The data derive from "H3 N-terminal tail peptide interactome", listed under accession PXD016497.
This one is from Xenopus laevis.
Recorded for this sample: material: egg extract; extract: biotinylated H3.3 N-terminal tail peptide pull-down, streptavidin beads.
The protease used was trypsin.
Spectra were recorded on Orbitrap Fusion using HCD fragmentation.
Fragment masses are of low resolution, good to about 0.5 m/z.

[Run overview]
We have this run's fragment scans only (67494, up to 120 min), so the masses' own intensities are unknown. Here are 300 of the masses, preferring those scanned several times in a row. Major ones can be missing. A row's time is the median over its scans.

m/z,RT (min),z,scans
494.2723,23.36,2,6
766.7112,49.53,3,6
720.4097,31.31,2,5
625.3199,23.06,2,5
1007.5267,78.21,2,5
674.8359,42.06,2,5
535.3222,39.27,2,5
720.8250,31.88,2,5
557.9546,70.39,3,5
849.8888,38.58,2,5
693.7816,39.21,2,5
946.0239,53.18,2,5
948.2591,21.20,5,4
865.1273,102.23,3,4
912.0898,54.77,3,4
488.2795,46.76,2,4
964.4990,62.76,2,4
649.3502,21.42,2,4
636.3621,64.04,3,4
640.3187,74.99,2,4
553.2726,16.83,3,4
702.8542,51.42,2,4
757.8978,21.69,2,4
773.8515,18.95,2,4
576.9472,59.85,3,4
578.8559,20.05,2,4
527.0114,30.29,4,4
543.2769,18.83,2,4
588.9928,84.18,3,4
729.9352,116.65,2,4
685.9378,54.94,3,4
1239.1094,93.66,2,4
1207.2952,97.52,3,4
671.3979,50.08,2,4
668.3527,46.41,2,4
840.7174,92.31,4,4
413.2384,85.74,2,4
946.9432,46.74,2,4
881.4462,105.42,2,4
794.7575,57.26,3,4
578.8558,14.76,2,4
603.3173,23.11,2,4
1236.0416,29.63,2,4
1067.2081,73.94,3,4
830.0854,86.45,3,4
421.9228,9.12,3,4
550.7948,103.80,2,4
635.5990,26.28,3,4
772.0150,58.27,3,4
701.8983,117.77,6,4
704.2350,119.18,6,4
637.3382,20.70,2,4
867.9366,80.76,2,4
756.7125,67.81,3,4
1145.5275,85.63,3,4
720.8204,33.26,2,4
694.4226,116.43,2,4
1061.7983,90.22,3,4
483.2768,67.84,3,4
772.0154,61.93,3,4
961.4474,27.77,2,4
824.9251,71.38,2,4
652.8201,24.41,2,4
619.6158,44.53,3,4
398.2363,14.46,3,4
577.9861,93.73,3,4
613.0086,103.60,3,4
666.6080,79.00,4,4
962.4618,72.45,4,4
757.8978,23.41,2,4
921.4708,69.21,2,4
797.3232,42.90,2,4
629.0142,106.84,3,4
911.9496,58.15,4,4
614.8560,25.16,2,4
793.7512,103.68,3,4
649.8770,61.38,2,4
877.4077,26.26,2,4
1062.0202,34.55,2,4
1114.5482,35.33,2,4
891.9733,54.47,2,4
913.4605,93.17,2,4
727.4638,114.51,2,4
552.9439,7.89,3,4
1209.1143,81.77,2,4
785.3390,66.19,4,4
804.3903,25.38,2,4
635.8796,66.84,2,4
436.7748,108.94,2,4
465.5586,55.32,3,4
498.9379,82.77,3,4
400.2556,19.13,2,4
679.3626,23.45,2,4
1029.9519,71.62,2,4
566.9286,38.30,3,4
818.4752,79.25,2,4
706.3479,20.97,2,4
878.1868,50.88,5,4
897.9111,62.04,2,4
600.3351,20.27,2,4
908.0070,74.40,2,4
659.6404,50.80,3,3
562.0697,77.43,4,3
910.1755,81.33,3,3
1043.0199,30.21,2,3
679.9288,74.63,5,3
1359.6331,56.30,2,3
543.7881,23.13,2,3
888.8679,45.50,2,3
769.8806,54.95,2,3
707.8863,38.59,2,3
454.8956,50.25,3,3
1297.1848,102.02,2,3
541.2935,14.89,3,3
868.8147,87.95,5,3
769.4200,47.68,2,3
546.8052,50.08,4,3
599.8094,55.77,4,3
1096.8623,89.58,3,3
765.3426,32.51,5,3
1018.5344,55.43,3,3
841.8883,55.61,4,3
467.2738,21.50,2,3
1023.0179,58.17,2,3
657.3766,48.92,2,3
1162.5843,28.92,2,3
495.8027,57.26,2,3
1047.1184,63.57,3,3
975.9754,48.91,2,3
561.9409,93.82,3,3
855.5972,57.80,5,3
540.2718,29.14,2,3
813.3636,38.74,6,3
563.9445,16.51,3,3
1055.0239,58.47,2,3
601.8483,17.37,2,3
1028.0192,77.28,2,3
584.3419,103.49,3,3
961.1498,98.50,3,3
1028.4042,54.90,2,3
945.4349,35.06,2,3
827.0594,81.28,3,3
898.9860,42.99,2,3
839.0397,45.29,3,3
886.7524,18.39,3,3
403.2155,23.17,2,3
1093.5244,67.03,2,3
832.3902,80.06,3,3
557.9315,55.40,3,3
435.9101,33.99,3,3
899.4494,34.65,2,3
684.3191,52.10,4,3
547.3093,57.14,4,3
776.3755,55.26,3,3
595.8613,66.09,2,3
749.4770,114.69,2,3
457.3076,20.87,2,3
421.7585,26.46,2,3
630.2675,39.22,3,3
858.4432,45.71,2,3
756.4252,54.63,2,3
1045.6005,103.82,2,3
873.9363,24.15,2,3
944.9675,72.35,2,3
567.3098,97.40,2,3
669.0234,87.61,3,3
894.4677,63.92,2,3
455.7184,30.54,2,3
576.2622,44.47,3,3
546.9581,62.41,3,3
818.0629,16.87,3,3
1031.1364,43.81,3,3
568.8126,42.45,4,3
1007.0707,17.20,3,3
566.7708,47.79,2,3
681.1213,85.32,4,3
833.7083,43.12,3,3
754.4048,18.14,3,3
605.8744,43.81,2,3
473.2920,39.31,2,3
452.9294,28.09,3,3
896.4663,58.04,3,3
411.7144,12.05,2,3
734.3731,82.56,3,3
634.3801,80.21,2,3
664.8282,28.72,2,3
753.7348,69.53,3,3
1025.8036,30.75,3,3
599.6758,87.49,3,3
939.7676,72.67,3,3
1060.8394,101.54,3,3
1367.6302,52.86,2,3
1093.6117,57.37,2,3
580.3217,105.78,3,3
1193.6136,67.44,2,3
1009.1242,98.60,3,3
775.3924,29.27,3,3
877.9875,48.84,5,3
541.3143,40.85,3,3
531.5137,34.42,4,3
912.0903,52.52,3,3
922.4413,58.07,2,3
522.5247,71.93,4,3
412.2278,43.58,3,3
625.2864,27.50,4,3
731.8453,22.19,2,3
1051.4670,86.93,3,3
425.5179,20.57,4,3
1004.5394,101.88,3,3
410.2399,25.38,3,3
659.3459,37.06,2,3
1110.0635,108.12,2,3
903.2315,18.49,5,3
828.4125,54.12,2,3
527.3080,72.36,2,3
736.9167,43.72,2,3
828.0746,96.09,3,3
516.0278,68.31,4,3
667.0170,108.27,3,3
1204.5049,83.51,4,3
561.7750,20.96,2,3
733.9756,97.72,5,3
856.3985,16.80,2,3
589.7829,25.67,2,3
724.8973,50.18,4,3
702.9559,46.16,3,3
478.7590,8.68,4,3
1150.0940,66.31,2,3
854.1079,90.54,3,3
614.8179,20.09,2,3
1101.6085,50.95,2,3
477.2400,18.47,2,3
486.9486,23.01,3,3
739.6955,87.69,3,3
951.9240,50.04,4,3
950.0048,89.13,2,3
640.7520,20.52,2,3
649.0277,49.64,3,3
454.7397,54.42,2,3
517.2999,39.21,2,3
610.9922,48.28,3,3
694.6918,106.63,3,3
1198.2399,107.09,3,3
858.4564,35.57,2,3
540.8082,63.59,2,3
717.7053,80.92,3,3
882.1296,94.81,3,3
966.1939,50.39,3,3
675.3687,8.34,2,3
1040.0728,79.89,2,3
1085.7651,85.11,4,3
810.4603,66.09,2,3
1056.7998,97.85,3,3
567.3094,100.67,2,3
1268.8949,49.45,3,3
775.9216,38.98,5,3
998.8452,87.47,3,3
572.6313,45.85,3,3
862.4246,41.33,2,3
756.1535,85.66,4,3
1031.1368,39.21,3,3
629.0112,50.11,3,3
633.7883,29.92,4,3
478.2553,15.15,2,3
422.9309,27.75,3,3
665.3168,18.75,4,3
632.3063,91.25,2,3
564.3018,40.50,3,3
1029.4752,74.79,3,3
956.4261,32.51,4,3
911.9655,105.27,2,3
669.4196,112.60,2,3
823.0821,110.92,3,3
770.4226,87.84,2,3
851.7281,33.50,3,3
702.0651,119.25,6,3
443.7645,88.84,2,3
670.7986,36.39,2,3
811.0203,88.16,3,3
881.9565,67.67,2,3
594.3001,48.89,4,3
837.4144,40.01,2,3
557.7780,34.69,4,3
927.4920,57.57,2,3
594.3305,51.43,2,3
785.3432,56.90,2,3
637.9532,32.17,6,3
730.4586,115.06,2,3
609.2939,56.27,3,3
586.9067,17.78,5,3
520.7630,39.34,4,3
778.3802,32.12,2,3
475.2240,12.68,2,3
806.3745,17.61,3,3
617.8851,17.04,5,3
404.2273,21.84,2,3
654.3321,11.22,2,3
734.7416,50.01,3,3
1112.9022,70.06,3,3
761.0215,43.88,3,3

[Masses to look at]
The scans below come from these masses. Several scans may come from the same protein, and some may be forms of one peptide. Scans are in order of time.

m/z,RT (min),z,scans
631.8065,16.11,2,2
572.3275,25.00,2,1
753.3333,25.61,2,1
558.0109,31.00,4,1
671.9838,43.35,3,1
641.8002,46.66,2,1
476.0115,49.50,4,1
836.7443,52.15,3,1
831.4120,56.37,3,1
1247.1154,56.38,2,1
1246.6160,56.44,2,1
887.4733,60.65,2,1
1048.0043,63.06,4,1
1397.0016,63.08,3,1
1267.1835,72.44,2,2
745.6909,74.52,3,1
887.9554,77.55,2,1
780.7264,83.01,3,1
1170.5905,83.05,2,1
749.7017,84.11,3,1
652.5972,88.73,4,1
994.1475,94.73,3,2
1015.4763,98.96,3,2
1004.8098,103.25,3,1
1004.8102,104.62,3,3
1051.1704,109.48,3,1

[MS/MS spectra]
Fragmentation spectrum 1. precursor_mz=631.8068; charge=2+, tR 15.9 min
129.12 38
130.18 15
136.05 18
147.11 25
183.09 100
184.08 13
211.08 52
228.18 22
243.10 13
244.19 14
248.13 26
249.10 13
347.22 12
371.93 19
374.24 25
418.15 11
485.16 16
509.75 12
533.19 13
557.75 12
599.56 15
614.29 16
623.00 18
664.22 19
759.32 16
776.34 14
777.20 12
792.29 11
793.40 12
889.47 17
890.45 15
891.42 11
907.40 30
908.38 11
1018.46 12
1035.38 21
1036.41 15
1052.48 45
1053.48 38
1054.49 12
Proposed peptide: LNQDQMDAVTK
Confidence: secure, 99%
Protein: Uncharacterized protein LOC100653491 (caprin1.L, B7ZQZ7)
What each peak is:
129.12,y_1-18
147.11,y_1
211.08,b_2-17
228.18,b_2
248.13,y_2
347.22,y_3
418.15,y_4
533.19,y_5
623.00,prec-18^2+
664.22,y_6
792.29,y_7
889.47,y_8-18
907.40,y_8
908.38,y_8 isotope
1018.46,y_9-17
1035.38,y_9
1036.41,y_9 isotope

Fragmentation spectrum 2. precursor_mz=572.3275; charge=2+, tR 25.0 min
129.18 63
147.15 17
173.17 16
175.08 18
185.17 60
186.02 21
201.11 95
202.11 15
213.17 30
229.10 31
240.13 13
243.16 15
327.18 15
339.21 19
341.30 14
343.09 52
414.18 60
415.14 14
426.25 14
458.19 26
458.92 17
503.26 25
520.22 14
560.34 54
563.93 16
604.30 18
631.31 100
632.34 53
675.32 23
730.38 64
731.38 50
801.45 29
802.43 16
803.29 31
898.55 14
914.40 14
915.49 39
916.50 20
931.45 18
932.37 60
Proposed peptide: DINAVAGSLRK
Confidence: secure, 99%
Protein: eIF5-mimic protein 2 (bzw1, Q8AVM7)
What each peak is:
147.15,y_1
201.11,a_2
229.10,b_2
343.09,b_3
414.18,b_4
415.14,b_4 isotope
458.19,y_9^2+
503.26,y_4
560.34,y_5
631.31,y_6
632.34,y_6 isotope
730.38,y_7
801.45,y_8
802.43,y_8 isotope
898.55,y_9-17
915.49,y_9
916.50,y_9 isotope

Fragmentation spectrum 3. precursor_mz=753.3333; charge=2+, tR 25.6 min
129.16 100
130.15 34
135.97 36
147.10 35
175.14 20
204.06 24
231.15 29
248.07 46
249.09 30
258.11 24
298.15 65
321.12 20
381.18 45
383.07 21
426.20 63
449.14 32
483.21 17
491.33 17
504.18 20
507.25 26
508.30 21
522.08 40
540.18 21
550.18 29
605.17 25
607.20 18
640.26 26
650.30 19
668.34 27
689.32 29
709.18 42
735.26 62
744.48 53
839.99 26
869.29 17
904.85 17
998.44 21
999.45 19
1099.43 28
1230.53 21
Proposed peptide: QFMTEAQYSGSEK
Confidence: secure, 99%
Protein: Uncharacterized protein LOC100653491 (caprin1.L, B7ZQZ7)
What each peak is:
129.16,y_1-18
135.97,Y immonium
147.10,y_1
248.07,a_2
258.11,b_2-18 or y_2-18
491.33,b_4-17
507.25,y_5
550.18,y_10^2+
689.32,y_12^2+
744.48,prec-18^2+
869.29,y_8
998.44,y_9
1099.43,y_10
1230.53,y_11 or b_11

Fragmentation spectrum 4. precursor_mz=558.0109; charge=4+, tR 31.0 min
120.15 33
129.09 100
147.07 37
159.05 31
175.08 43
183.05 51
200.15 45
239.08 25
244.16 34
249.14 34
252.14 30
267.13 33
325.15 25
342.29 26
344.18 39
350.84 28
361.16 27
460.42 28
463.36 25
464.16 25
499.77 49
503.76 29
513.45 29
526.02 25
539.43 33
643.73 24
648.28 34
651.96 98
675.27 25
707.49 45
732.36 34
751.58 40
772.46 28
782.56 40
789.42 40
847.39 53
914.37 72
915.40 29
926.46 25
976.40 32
Proposed peptide: FENHTVAQFDNHNSQVWR
Confidence: probable, 90%
Protein: Nucleoporin SEH1-B (seh1l-b, Q6GNF1)
What each peak is:
120.15,F immonium
159.05,W immonium
175.08,y_1
249.14,a_2
361.16,y_2
460.42,y_3
651.96,y_10^2+ or y_16^3+
675.27,y_5
751.58,y_12^2+
772.46,y_6-17
789.42,y_6
926.46,y_7

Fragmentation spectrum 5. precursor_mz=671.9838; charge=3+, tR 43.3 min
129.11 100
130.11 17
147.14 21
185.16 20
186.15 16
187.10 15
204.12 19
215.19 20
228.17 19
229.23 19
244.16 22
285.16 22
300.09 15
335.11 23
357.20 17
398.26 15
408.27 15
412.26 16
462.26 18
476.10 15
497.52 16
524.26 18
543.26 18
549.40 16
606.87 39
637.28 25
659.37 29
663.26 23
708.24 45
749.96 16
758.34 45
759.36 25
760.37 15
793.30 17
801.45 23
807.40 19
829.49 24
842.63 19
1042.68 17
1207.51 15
Proposed peptide: AHSPMIAVGSDDSSPNIMGK
Confidence: probable, 90%
Protein: Nucleoporin SEH1-B (seh1l-b, Q6GNF1) (or a close relative)
What each peak is:
129.11,y_1-18
147.14,y_1
204.12,y_2
335.11,y_3
476.10,b_10^2+
524.26,b_5
637.28,b_6
659.37,y_6
708.24,b_7
807.40,b_8
1207.51,y_12

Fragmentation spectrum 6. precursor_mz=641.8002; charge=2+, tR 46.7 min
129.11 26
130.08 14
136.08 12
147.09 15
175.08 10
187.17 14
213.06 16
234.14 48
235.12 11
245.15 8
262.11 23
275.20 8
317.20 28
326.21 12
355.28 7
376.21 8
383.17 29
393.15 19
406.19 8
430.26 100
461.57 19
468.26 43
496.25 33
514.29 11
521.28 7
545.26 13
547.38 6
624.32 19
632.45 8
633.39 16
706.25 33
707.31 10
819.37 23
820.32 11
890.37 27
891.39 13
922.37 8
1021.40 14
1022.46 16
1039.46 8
Proposed peptide: NFMALGQDMQK
Confidence: secure, 99%
Protein: a variant or close relative of Uncharacterized protein LOC100653491 (caprin1.L, B7ZQZ7)
What each peak is:
129.11,y_1-18
147.09,y_1
234.14,a_2
245.15,b_2-17
262.11,b_2
275.20,y_2
376.21,b_3-17
393.15,b_3
406.19,y_3
521.28,y_4
706.25,y_6
707.31,y_6 isotope
819.37,y_7
820.32,y_7 isotope
890.37,y_8
891.39,y_8 isotope
1021.40,y_9

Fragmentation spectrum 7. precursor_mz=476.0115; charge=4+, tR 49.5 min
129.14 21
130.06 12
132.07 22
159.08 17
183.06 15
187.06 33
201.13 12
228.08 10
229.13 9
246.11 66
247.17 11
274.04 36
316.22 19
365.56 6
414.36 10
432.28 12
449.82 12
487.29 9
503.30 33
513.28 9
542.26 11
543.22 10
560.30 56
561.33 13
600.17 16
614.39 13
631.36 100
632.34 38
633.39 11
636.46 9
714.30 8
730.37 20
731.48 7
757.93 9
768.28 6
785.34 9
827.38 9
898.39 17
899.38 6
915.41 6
Compared with scan 2, this peptide measures about 757.38 Da heavier. The peaks in common include that scan's y_4, y_5, y_6, y_7 and y_9.
Proposed peptide: SWINEKDINAVAGSLRK
Confidence: secure, 99%
Protein: eIF5-mimic protein 2 (bzw1, Q8AVM7)
What each peak is:
129.14,y_1-18
159.08,W immonium
246.11,a_2
274.04,b_2
316.22,y_6^2+
365.56,y_7^2+
503.30,y_4
560.30,y_5
561.33,y_5 isotope
614.39,y_6-17
631.36,y_6
632.34,y_6 isotope
636.46,y_12^2+
730.37,y_7
731.48,y_7 isotope
757.93,y_14^2+
915.41,y_9

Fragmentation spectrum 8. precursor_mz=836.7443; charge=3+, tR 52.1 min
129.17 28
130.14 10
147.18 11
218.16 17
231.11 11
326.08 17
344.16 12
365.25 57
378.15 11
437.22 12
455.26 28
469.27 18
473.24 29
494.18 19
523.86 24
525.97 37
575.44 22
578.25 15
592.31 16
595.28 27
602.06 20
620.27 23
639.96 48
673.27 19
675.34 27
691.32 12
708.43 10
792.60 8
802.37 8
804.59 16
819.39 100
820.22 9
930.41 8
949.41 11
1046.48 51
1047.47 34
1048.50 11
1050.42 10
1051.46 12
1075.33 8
Proposed peptide: SVEM(ox)HHEALVEALPGDNVGFNVK
Confidence: probable, 90%
Protein: Elongation factor 1-alpha, oocyte form (P17508)
What each peak is:
129.17,y_1-18
147.18,y_1
469.27,b_8^2+
523.86,y_10^2+
525.97,b_9^2+
575.44,b_10^2+
578.25,b_16^3+
639.96,b_11^2+
675.34,b_12^2+
949.41,y_9
1046.48,y_10
1047.47,y_10 isotope
1050.42,b_9
1075.33,b_20^2+

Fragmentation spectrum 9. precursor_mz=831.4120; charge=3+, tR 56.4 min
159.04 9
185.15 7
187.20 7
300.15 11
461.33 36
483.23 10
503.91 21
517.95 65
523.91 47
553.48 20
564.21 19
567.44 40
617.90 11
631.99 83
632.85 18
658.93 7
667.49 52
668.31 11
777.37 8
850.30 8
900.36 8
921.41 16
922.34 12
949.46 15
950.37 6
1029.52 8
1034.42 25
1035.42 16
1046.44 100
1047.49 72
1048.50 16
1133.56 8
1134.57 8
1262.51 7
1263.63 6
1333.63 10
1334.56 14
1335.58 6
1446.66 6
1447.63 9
Relative to scan 8, the neutral mass is about 16.00 Da lighter. Shared peaks include scan 8's y_9, y_10 and y_10^2+. Shifted by that mass, divided by the ion's charge: that scan's b_8^2+ to 461.33, b_9 to 1034.42, b_9^2+ to 517.95, b_10^2+ to 567.44, b_11^2+ to 631.99.
Proposed peptide: SVEMHHEALVEALPGDNVGFNVK
Confidence: secure, 99%
Protein: Elongation factor 1-alpha, oocyte form (P17508)
What each peak is:
159.04,a_2
187.20,b_2
461.33,b_8^2+
483.23,b_13^3+
517.95,b_9^2+
523.91,y_10^2+
564.21,y_5
567.44,b_10^2+
631.99,b_11^2+
667.49,b_12^2+
777.37,y_7
850.30,b_7
921.41,b_8
922.34,b_8 isotope
949.46,y_9
950.37,y_9 isotope
1029.52,y_10-17
1034.42,b_9
1035.42,b_9 isotope
1046.44,y_10
1047.49,y_10 isotope
1133.56,b_10
1262.51,b_11
1263.63,b_11 isotope
1333.63,b_12
1446.66,b_13

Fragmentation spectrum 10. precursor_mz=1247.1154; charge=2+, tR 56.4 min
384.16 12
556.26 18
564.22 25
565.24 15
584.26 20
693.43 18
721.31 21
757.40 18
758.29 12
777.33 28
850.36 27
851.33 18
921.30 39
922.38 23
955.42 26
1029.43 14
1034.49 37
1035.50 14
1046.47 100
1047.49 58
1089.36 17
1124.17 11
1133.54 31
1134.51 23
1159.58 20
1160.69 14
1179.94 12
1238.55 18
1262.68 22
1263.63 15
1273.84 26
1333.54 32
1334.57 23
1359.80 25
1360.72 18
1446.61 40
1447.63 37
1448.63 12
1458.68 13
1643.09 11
Proposed peptide: SVEMHHEALVEALPGDNVGFNVK at M+1
Confidence: secure, 99%
Protein: Elongation factor 1-alpha, oocyte form (P17508)
What each peak is:
556.26,a_5
564.22,y_5
584.26,b_5
693.43,a_6
721.31,b_6
777.33,y_7
850.36,b_7
851.33,b_7 isotope
921.30,b_8
922.38,b_8 isotope
1029.43,y_10-17
1034.49,b_9
1035.50,b_9 isotope
1046.47,y_10
1047.49,y_10 isotope
1089.36,y_20^2+
1124.17,b_21^2+
1133.54,b_10
1134.51,b_10 isotope
1159.58,y_11
1160.69,y_11 isotope
1262.68,b_11
1263.63,b_11 isotope
1333.54,b_12
1334.57,b_12 isotope
1359.80,y_13
1360.72,y_13 isotope
1446.61,b_13
1447.63,b_13 isotope
1458.68,y_14
1643.09,y_16

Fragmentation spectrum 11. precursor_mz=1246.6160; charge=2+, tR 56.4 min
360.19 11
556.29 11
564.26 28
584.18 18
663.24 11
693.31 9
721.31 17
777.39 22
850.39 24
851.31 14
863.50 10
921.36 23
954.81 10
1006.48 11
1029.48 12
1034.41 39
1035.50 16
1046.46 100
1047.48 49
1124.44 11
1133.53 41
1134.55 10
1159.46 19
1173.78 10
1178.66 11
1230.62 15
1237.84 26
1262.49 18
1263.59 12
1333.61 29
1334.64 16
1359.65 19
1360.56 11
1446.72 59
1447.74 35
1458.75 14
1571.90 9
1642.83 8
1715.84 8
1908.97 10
The same neutral mass as scan 9, at another charge and at about the same time. Shared peaks include that scan's b_9, b_10, b_11, b_12, b_13, y_5, y_7 and y_10.
Proposed peptide: SVEMHHEALVEALPGDNVGFNVK
Confidence: secure, 99%
Protein: Elongation factor 1-alpha, oocyte form (P17508)
What each peak is:
360.19,y_3
556.29,a_5
564.26,y_5
584.18,b_5
663.24,y_6
693.31,a_6
721.31,b_6
777.39,y_7
850.39,b_7
851.31,b_7 isotope
921.36,b_8
1006.48,a_9
1029.48,y_10-17
1034.41,b_9
1035.50,b_9 isotope
1046.46,y_10
1047.48,y_10 isotope
1133.53,b_10
1134.55,b_10 isotope
1159.46,y_11
1173.78,b_22^2+
1230.62,y_12
1237.84,prec-18^2+
1262.49,b_11
1263.59,b_11 isotope
1333.61,b_12
1334.64,b_12 isotope
1359.65,y_13
1360.56,y_13 isotope
1446.72,b_13
1447.74,b_13 isotope
1458.75,y_14
1571.90,y_15
1642.83,y_16
1715.84,b_16
1908.97,y_18

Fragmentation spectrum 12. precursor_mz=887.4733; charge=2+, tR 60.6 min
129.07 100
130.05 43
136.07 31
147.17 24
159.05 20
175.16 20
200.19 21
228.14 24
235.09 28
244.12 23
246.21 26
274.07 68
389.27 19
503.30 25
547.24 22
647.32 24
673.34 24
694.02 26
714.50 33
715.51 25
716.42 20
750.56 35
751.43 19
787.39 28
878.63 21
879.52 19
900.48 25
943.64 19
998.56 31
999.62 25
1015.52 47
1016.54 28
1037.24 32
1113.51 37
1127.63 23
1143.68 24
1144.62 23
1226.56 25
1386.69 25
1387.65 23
Proposed peptide: SWINEKDINAVAGSLR at M+1
Confidence: secure, 99%
Protein: eIF5-mimic protein 2 (bzw1, Q8AVM7)
What each peak is:
159.05,W immonium
175.16,y_1
246.21,a_2
274.07,b_2
503.30,y_5
673.34,y_7
694.02,y_13^2+
750.56,y_14^2+
787.39,y_8
900.48,y_9
1015.52,y_10
1016.54,y_10 isotope
1143.68,y_11
1386.69,y_13
1387.65,y_13 isotope

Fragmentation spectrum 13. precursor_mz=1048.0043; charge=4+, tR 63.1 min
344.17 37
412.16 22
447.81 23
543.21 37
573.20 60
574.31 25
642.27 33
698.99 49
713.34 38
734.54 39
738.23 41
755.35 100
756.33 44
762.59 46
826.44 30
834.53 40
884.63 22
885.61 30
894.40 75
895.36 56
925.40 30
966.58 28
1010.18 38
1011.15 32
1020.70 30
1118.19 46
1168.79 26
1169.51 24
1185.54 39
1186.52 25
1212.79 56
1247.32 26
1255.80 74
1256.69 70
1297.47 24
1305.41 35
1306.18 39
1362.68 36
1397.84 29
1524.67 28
Proposed peptide: QSQPSQVPDTTQVALVSSTSESYTGSPQIYQPSHPTEAR
Confidence: probable, 90%
Protein: Uncharacterized protein LOC100653491 (caprin1.L, B7ZQZ7)
What each peak is:
344.17,b_3
447.81,y_8^2+
573.20,y_5
574.31,y_5 isotope
755.35,b_7
756.33,b_7 isotope
762.59,y_13^2+
834.53,y_15^2+
894.40,y_8
966.58,y_17^2+
1010.18,y_18^2+
1118.19,y_20^2+
1168.79,y_21^2+
1169.51,b_11
1185.54,y_10
1186.52,y_10 isotope
1247.32,y_23-17^2+
1255.80,y_23^2+
1297.47,b_12
1305.41,y_24^2+

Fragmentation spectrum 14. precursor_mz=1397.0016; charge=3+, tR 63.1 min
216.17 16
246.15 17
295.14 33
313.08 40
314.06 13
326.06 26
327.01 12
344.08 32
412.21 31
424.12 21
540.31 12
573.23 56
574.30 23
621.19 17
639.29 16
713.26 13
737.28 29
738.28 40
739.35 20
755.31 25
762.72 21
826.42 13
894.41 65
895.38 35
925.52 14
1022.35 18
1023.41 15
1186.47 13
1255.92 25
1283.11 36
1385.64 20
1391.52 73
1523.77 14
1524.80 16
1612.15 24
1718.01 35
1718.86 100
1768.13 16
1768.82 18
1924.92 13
The same neutral mass as scan 13, in a different charge state and at about the same time. Shared peaks include that scan's b_3, b_7, y_5, y_8 and y_23^2+.
Proposed peptide: QSQPSQVPDTTQVALVSSTSESYTGSPQIYQPSHPTEAR
Confidence: probable, 90%
Protein: Uncharacterized protein LOC100653491 (caprin1.L, B7ZQZ7)
What each peak is:
216.17,b_2
246.15,y_2
326.06,b_3-18
344.08,b_3
424.12,b_4-17
573.23,y_5
574.30,y_5 isotope
639.29,b_6-17
737.28,b_7-18
738.28,b_7-17
739.35,b_7-17 isotope
755.31,b_7
894.41,y_8
895.38,y_8 isotope
1022.35,y_9
1023.41,y_9 isotope
1255.92,y_23^2+
1523.77,y_13
1524.80,y_13 isotope
1612.15,y_30^2+
1718.01,y_32^2+
1768.82,y_16

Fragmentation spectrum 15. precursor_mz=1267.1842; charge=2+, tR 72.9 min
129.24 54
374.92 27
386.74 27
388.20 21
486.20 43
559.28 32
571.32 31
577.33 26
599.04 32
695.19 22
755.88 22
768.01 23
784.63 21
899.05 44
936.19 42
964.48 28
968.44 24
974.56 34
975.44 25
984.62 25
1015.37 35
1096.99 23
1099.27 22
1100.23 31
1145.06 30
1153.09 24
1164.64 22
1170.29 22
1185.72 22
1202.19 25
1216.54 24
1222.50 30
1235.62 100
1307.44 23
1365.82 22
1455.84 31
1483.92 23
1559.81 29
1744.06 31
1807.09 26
Proposed peptide: VETGVLKPGM(ox)IVTFAPSNVTTEVK
Confidence: probable, 90%
Protein: Elongation factor 1-alpha, oocyte form (P17508) (or a close relative)
What each peak is:
129.24,y_1-18
374.92,y_3
486.20,b_5
559.28,y_5-18
571.32,a_6
577.33,y_5
599.04,b_6
968.44,y_18^2+
974.56,y_9
975.44,y_9 isotope
1153.09,y_22^2+
1559.81,b_15
1744.06,b_17
1807.09,y_17

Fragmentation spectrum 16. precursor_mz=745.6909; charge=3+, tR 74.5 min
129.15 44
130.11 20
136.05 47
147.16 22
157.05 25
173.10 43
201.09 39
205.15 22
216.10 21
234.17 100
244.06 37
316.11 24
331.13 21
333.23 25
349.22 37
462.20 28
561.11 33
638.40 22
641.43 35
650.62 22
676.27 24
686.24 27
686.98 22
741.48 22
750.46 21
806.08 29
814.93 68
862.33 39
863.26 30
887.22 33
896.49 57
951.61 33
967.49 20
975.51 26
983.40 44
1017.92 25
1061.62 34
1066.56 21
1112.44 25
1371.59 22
Proposed peptide: LSDQYEQASTHLWDVLDSK
Confidence: secure, 99%
Protein: Uncharacterized protein LOC100653491 (caprin1.L, B7ZQZ7)
What each peak is:
129.15,y_1-18
136.05,Y immonium
147.16,y_1
173.10,a_2
201.09,b_2
216.10,y_2-18
234.17,y_2
316.11,b_3
331.13,y_3-18
349.22,y_3
462.20,y_4
561.11,y_5
650.62,y_11^2+
676.27,y_6
686.24,y_12^2+
741.48,y_13-18^2+
750.46,y_13^2+
806.08,y_14-18^2+
814.93,y_14^2+
862.33,y_7
887.22,b_15^2+
896.49,y_15^2+
951.61,y_16-18^2+
975.51,y_8
1017.92,y_17^2+
1061.62,y_18^2+
1112.44,y_9
1371.59,y_12

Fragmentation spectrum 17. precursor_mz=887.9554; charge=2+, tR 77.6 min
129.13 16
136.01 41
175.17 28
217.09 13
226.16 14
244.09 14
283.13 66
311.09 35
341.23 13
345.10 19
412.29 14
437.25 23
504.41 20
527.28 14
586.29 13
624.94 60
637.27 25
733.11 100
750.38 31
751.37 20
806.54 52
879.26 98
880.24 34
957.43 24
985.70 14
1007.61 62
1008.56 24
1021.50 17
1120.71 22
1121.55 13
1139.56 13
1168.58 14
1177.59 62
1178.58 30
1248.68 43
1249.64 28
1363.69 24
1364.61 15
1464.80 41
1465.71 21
Proposed peptide: YFTDAGLKELAEYVR
Confidence: secure, 99%
Protein: a variant or close relative of eIF5-mimic protein 2 (bzw1, Q8AVM7)
What each peak is:
175.17,y_1
283.13,a_2
311.09,b_2
412.29,b_3
437.25,y_3
504.41,y_8^2+ or b_9-18^2+
527.28,b_4
624.94,y_11^2+
637.27,y_5 or b_6-18
733.11,y_13^2+
750.38,y_6
751.37,y_6 isotope
806.54,y_14^2+
879.26,prec-18^2+
1007.61,y_8
1008.56,y_8 isotope
1120.71,y_9
1177.59,y_10
1178.58,y_10 isotope
1248.68,y_11
1249.64,y_11 isotope
1363.69,y_12
1364.61,y_12 isotope
1464.80,y_13
1465.71,y_13 isotope

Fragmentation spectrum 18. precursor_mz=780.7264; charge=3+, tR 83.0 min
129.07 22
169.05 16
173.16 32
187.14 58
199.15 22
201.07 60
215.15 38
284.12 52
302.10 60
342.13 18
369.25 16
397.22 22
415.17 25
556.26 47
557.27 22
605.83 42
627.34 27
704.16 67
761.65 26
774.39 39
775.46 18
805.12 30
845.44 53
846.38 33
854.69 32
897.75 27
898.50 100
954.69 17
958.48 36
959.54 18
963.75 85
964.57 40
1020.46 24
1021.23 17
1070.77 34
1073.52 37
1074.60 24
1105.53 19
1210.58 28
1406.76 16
Proposed peptide: AETLMSVSDPVHDIAFAPNLGR
Confidence: secure, 99%
Protein: Nucleoporin SEH1-B (seh1l-b, Q6GNF1) (or a close relative)
What each peak is:
173.16,y_3^2+ or a_2
201.07,b_2
284.12,b_3-18
302.10,b_3
397.22,b_4-18
415.17,b_4
556.26,y_5
557.27,y_5 isotope
605.83,y_11^2+
627.34,y_6
704.16,y_13^2+
761.65,y_14^2+
774.39,y_7
775.46,y_7 isotope
805.12,y_15^2+
845.44,y_8
846.38,y_8 isotope
854.69,y_16^2+
897.75,y_17^2+
954.69,y_18-18^2+
958.48,y_9
959.54,y_9 isotope
963.75,y_18^2+
1020.46,y_19^2+
1070.77,y_20^2+
1073.52,y_10
1074.60,y_10 isotope
1210.58,y_11
1406.76,y_13

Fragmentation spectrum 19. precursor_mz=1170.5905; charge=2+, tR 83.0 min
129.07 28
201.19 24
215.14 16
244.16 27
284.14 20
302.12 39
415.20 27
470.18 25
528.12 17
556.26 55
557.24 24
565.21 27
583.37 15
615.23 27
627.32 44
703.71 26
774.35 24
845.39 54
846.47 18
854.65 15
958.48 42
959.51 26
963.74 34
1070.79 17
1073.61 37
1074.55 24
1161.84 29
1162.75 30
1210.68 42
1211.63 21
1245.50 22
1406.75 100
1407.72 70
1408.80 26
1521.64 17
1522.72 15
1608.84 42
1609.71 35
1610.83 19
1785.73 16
The same neutral mass as scan 18, at another charge and at about the same time. The peaks in common include that scan's y_9, y_10, y_11, y_13, y_13^2+, y_16^2+, y_18^2+ and y_20^2+.
Proposed peptide: AETLMSVSDPVHDIAFAPNLGR
Confidence: secure, 99%
Protein: Nucleoporin SEH1-B (seh1l-b, Q6GNF1) (or a close relative)
What each peak is:
201.19,b_2
215.14,y_2-17
284.14,b_3-18
302.12,b_3
415.20,b_4
528.12,b_5-18
556.26,y_5
557.24,y_5 isotope
615.23,b_6-18
627.32,y_6
703.71,y_13^2+
774.35,y_7
845.39,y_8
846.47,y_8 isotope
854.65,y_16^2+
958.48,y_9
959.51,y_9 isotope
963.74,y_18^2+
1070.79,y_20^2+
1073.61,y_10
1074.55,y_10 isotope
1161.84,prec-18^2+
1210.68,y_11
1211.63,y_11 isotope
1406.75,y_13
1407.72,y_13 isotope
1521.64,y_14
1522.72,y_14 isotope
1608.84,y_15
1609.71,y_15 isotope

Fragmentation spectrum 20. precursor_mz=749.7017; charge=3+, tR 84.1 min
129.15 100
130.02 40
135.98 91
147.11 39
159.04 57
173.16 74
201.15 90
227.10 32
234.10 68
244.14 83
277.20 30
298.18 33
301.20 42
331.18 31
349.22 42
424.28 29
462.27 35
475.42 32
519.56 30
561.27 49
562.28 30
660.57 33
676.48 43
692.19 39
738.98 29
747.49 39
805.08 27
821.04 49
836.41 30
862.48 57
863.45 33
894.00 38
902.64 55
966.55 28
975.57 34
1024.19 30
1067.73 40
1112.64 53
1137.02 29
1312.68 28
Proposed peptide: LSDQYEQASIHLWDVLDSK
Confidence: secure, 99%
Protein: a variant or close relative of Uncharacterized protein LOC100653491 (caprin1.L, B7ZQZ7)
What each peak is:
129.15,y_1-18
135.98,Y immonium
147.11,y_1
159.04,W immonium
173.16,a_2
201.15,b_2
234.10,y_2
298.18,b_3-18
349.22,y_3
462.27,y_4
561.27,y_5
676.48,y_6
692.19,y_12^2+
821.04,y_14^2+
836.41,a_7
862.48,y_7
863.45,y_7 isotope
902.64,y_15^2+
966.55,y_16^2+
975.57,y_8
1024.19,y_17^2+
1067.73,y_18^2+
1112.64,y_9
1312.68,y_11

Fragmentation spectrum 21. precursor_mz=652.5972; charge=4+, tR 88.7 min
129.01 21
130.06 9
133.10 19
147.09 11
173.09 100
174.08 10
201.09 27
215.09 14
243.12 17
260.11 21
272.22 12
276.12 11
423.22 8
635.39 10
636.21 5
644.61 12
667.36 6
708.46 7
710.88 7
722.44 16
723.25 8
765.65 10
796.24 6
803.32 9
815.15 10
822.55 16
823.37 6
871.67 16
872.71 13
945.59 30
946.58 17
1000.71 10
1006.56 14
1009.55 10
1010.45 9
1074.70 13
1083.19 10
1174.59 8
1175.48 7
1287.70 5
Proposed peptide: TVLEFQFVLDKLGDEEVRNDLK
Confidence: secure, 99%
Protein: Uncharacterized protein LOC100653491 (caprin1.L, B7ZQZ7)
What each peak is:
129.01,y_1-18
147.09,y_1
173.09,a_2
201.09,b_2
243.12,y_2-17
260.11,y_2
635.39,y_11-18^2+
644.61,y_11^2+
722.44,y_18^3+
765.65,y_19^3+ or y_13^2+
803.32,b_14^2+ or y_20^3+
822.55,y_14^2+
945.59,y_16^2+
1000.71,y_17-18^2+
1009.55,y_17^2+
1083.19,y_18^2+
1287.70,y_11

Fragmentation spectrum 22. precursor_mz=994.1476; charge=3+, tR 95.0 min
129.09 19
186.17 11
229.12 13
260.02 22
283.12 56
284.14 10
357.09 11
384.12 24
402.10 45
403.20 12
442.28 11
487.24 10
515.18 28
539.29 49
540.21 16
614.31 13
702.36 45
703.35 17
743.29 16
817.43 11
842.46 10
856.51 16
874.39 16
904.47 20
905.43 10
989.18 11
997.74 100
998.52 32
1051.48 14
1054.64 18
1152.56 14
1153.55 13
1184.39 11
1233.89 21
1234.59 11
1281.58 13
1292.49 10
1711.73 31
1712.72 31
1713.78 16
Proposed peptide: SGDAAIVEMIPGKPMCVETFSDYPPLGR
Confidence: secure, 99%
Protein: Elongation factor 1-alpha, oocyte form (P17508)
What each peak is:
260.02,b_3
384.12,b_5-18
402.10,b_5
403.20,b_5 isotope
442.28,y_4
487.24,a_6
515.18,b_6
539.29,y_5
540.21,y_5 isotope
614.31,b_7
702.36,y_6
703.35,y_6 isotope
743.29,b_8
817.43,y_7
856.51,y_15^2+
874.39,b_9
904.47,y_8
905.43,y_8 isotope
997.74,y_18^2+
1051.48,y_9
1152.56,y_10
1153.55,y_10 isotope
1184.39,y_21^2+
1233.89,y_22^2+
1281.58,y_11
1711.73,y_15
1712.72,y_15 isotope

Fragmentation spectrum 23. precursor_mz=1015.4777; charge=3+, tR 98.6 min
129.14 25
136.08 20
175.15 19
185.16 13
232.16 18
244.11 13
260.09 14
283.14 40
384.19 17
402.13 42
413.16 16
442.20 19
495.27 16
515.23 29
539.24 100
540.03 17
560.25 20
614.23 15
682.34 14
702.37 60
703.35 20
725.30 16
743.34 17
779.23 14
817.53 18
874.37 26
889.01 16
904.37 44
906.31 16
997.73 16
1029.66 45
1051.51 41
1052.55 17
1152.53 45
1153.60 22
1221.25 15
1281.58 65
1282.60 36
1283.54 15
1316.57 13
Relative to scan 22, the neutral mass is about 63.99 Da heavier. Recurring here: scan 22's y_4, y_5, y_6, y_7, y_8, y_9, y_10 and y_11. Moved by the same mass, divided by the ion's charge: that scan's y_18^2+ to 1029.66.
Proposed peptide: SGDAAIVEMIPGKPM(ox)C(triox)VETFSDYPPLGR
Confidence: favoured, 80%
Protein: Elongation factor 1-alpha, oocyte form (P17508), if the peptide is right
What each peak is:
136.08,Y immonium
175.15,y_1
232.16,y_2
260.09,b_3
384.19,b_5-18
402.13,b_5
442.20,y_4
515.23,b_6
539.24,y_5
614.23,b_7
702.37,y_6
703.35,y_6 isotope
725.30,b_8-18
743.34,b_8
817.53,y_7
874.37,b_9
904.37,y_8
997.73,b_19^2+
1029.66,y_18^2+
1051.51,y_9
1052.55,y_9 isotope
1152.53,y_10
1153.60,y_10 isotope
1281.58,y_11
1282.60,y_11 isotope

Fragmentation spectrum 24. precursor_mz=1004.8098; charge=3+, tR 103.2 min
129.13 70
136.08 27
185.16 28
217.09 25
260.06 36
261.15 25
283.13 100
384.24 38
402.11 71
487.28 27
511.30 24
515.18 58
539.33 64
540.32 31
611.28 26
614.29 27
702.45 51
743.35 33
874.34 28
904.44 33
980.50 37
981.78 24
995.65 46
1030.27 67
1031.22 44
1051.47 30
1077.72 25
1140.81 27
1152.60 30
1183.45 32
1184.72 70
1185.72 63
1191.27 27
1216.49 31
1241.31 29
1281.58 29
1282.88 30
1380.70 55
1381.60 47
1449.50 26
Against scan 22, this peptide measures about 31.99 Da heavier. Shared peaks include scan 22's b_7, b_8, y_5, y_6, y_8, y_9, y_10 and y_11.
Proposed peptide: SGDAAIVEM(ox)IPGKPM(ox)CVETFSDYPPLGR
Confidence: probable, 85%
Protein: Elongation factor 1-alpha, oocyte form (P17508)
What each peak is:
136.08,Y immonium
260.06,b_3
402.11,b_5
487.28,a_6
515.18,b_6
539.33,y_5
540.32,y_5 isotope
614.29,b_7
702.45,y_6
743.35,b_8
904.44,y_8
981.78,b_19^2+
1051.47,y_9
1152.60,y_10
1191.27,y_21-18^2+
1281.58,y_11
1380.70,y_12
1381.60,y_12 isotope

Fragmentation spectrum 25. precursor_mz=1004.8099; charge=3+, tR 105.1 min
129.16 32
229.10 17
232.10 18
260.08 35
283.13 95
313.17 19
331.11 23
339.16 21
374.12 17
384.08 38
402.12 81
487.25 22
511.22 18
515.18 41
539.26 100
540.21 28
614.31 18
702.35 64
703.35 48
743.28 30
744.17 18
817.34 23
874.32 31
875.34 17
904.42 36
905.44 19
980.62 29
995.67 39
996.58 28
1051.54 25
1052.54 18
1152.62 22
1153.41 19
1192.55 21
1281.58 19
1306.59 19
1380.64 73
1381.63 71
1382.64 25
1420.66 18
The same precursor as scan 24, but 2 min later. Shared peaks include scan 24's b_8, y_5, y_6, y_8, y_9, y_10, y_11 and y_12.
Proposed peptide: SGDAAIVEM(ox)IPGKPM(ox)CVETFSDYPPLGR
Confidence: probable, 90%
Close rivals: SGDAAIVEMIP(ox)GKPM(ox)CVETFSDYPPLGR, outside chance, 5%
Positional isomers that this scan does not fully resolve.
Protein: Elongation factor 1-alpha, oocyte form (P17508)
What each peak is (first sequence):
232.10,y_2
260.08,b_3
313.17,b_4-18
331.11,b_4
374.12,a_5
384.08,b_5-18
402.12,b_5
487.25,a_6
515.18,b_6
539.26,y_5
540.21,y_5 isotope
614.31,b_7
702.35,y_6
743.28,b_8
744.17,b_8 isotope
817.34,y_7
904.42,y_8
905.44,y_8 isotope
1051.54,y_9
1052.54,y_9 isotope
1152.62,y_10
1281.58,y_11
1306.59,y_23^2+
1380.64,y_12
1381.63,y_12 isotope

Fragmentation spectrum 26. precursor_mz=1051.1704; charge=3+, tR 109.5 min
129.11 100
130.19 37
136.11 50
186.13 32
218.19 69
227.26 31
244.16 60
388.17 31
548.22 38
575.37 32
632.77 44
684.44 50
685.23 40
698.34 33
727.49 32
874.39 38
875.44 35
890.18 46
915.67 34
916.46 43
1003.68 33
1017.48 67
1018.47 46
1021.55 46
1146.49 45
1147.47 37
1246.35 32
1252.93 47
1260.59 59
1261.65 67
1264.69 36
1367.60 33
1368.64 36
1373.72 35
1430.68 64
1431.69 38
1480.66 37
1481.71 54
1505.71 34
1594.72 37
Proposed peptide: ERFDPTQFQDCIIQGLNETGNDLEAVAK
Confidence: secure, 99%
Protein: eIF5-mimic protein 2 (bzw1, Q8AVM7)
What each peak is:
129.11,y_1-18
218.19,y_2
388.17,y_4
548.22,b_4
575.37,b_9^2+
632.77,b_10^2+
684.44,b_11^2+
874.39,b_7
890.18,b_15^2+
916.46,y_9
1003.68,b_17^2+
1017.48,y_10
1018.47,y_10 isotope
1021.55,b_8
1146.49,y_11
1147.47,y_11 isotope
1260.59,y_12
1261.65,b_22^2+
1264.69,b_10
1367.60,b_11
1373.72,y_13
1430.68,y_14
1431.69,y_14 isotope
1480.66,b_12

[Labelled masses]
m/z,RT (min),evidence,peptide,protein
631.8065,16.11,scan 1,LNQDQMDAVTK,caprin1.L
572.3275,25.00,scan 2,DINAVAGSLRK,bzw1
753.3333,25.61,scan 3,QFMTEAQYSGSEK,caprin1.L
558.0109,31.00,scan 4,FENHTVAQFDNHNSQVWR,seh1l-b
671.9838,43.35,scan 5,AHSPMIAVGSDDSSPNIMGK,seh1l-b (or a close relative)
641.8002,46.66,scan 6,NFMALGQDMQK,a variant or close relative of caprin1.L
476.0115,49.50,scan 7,SWINEKDINAVAGSLRK,bzw1
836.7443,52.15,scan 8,SVEM(ox)HHEALVEALPGDNVGFNVK,"Elongation factor 1-alpha, oocyte form (P17508)"
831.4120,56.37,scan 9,SVEMHHEALVEALPGDNVGFNVK,"Elongation factor 1-alpha, oocyte form (P17508)"
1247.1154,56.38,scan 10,SVEMHHEALVEALPGDNVGFNVK at M+1,"Elongation factor 1-alpha, oocyte form (P17508)"
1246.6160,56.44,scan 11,SVEMHHEALVEALPGDNVGFNVK,"Elongation factor 1-alpha, oocyte form (P17508)"
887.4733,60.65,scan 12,SWINEKDINAVAGSLR at M+1,bzw1
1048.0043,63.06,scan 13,QSQPSQVPDTTQVALVSSTSESYTGSPQIYQPSHPTEAR,caprin1.L
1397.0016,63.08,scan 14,QSQPSQVPDTTQVALVSSTSESYTGSPQIYQPSHPTEAR,caprin1.L
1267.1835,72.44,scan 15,VETGVLKPGM(ox)IVTFAPSNVTTEVK,"Elongation factor 1-alpha, oocyte form (P17508) (or a close relative)"
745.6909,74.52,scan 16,LSDQYEQASTHLWDVLDSK,caprin1.L
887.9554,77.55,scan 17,YFTDAGLKELAEYVR,a variant or close relative of bzw1
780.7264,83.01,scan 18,AETLMSVSDPVHDIAFAPNLGR,seh1l-b (or a close relative)
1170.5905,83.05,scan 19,AETLMSVSDPVHDIAFAPNLGR,seh1l-b (or a close relative)
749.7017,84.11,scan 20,LSDQYEQASIHLWDVLDSK,a variant or close relative of caprin1.L
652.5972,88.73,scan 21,TVLEFQFVLDKLGDEEVRNDLK,caprin1.L
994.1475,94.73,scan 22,SGDAAIVEMIPGKPMCVETFSDYPPLGR,"Elongation factor 1-alpha, oocyte form (P17508)"
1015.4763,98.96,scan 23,SGDAAIVEMIPGKPM(ox)C(triox)VETFSDYPPLGR (uncertain),"Elongation factor 1-alpha, oocyte form (P17508), if the peptide is right"
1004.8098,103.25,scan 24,SGDAAIVEM(ox)IPGKPM(ox)CVETFSDYPPLGR,"Elongation factor 1-alpha, oocyte form (P17508)"
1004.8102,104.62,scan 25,SGDAAIVEM(ox)IPGKPM(ox)CVETFSDYPPLGR (site uncertain),"Elongation factor 1-alpha, oocyte form (P17508)"
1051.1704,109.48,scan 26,ERFDPTQFQDCIIQGLNETGNDLEAVAK,bzw1

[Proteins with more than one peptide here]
- Scans 1, 3, 6, 13, 14, 16, 20 and 21: 7 peptides of Uncharacterized protein LOC100653491 (caprin1.L, B7ZQZ7) or of its close relatives.
- Scans 2, 7, 12, 17 and 26: 5 peptides of eIF5-mimic protein 2 (bzw1, Q8AVM7) or of its close relatives.
- Scans 4, 5, 18 and 19: 3 peptides of Nucleoporin SEH1-B (seh1l-b, Q6GNF1). These scans cover residues 177-196, 212-233 and 266-283 of its 360 residues. 2 of the peptides could also come from a close relative.
- Scans 8, 9, 10, 11, 15, 22, 24 and 25: 3 peptides of Elongation factor 1-alpha, oocyte form (P17508). These scans cover residues 267-313 and 396-423 of its 461 residues. 1 of the peptides could also come from a close relative. Scan 23 may belong here too.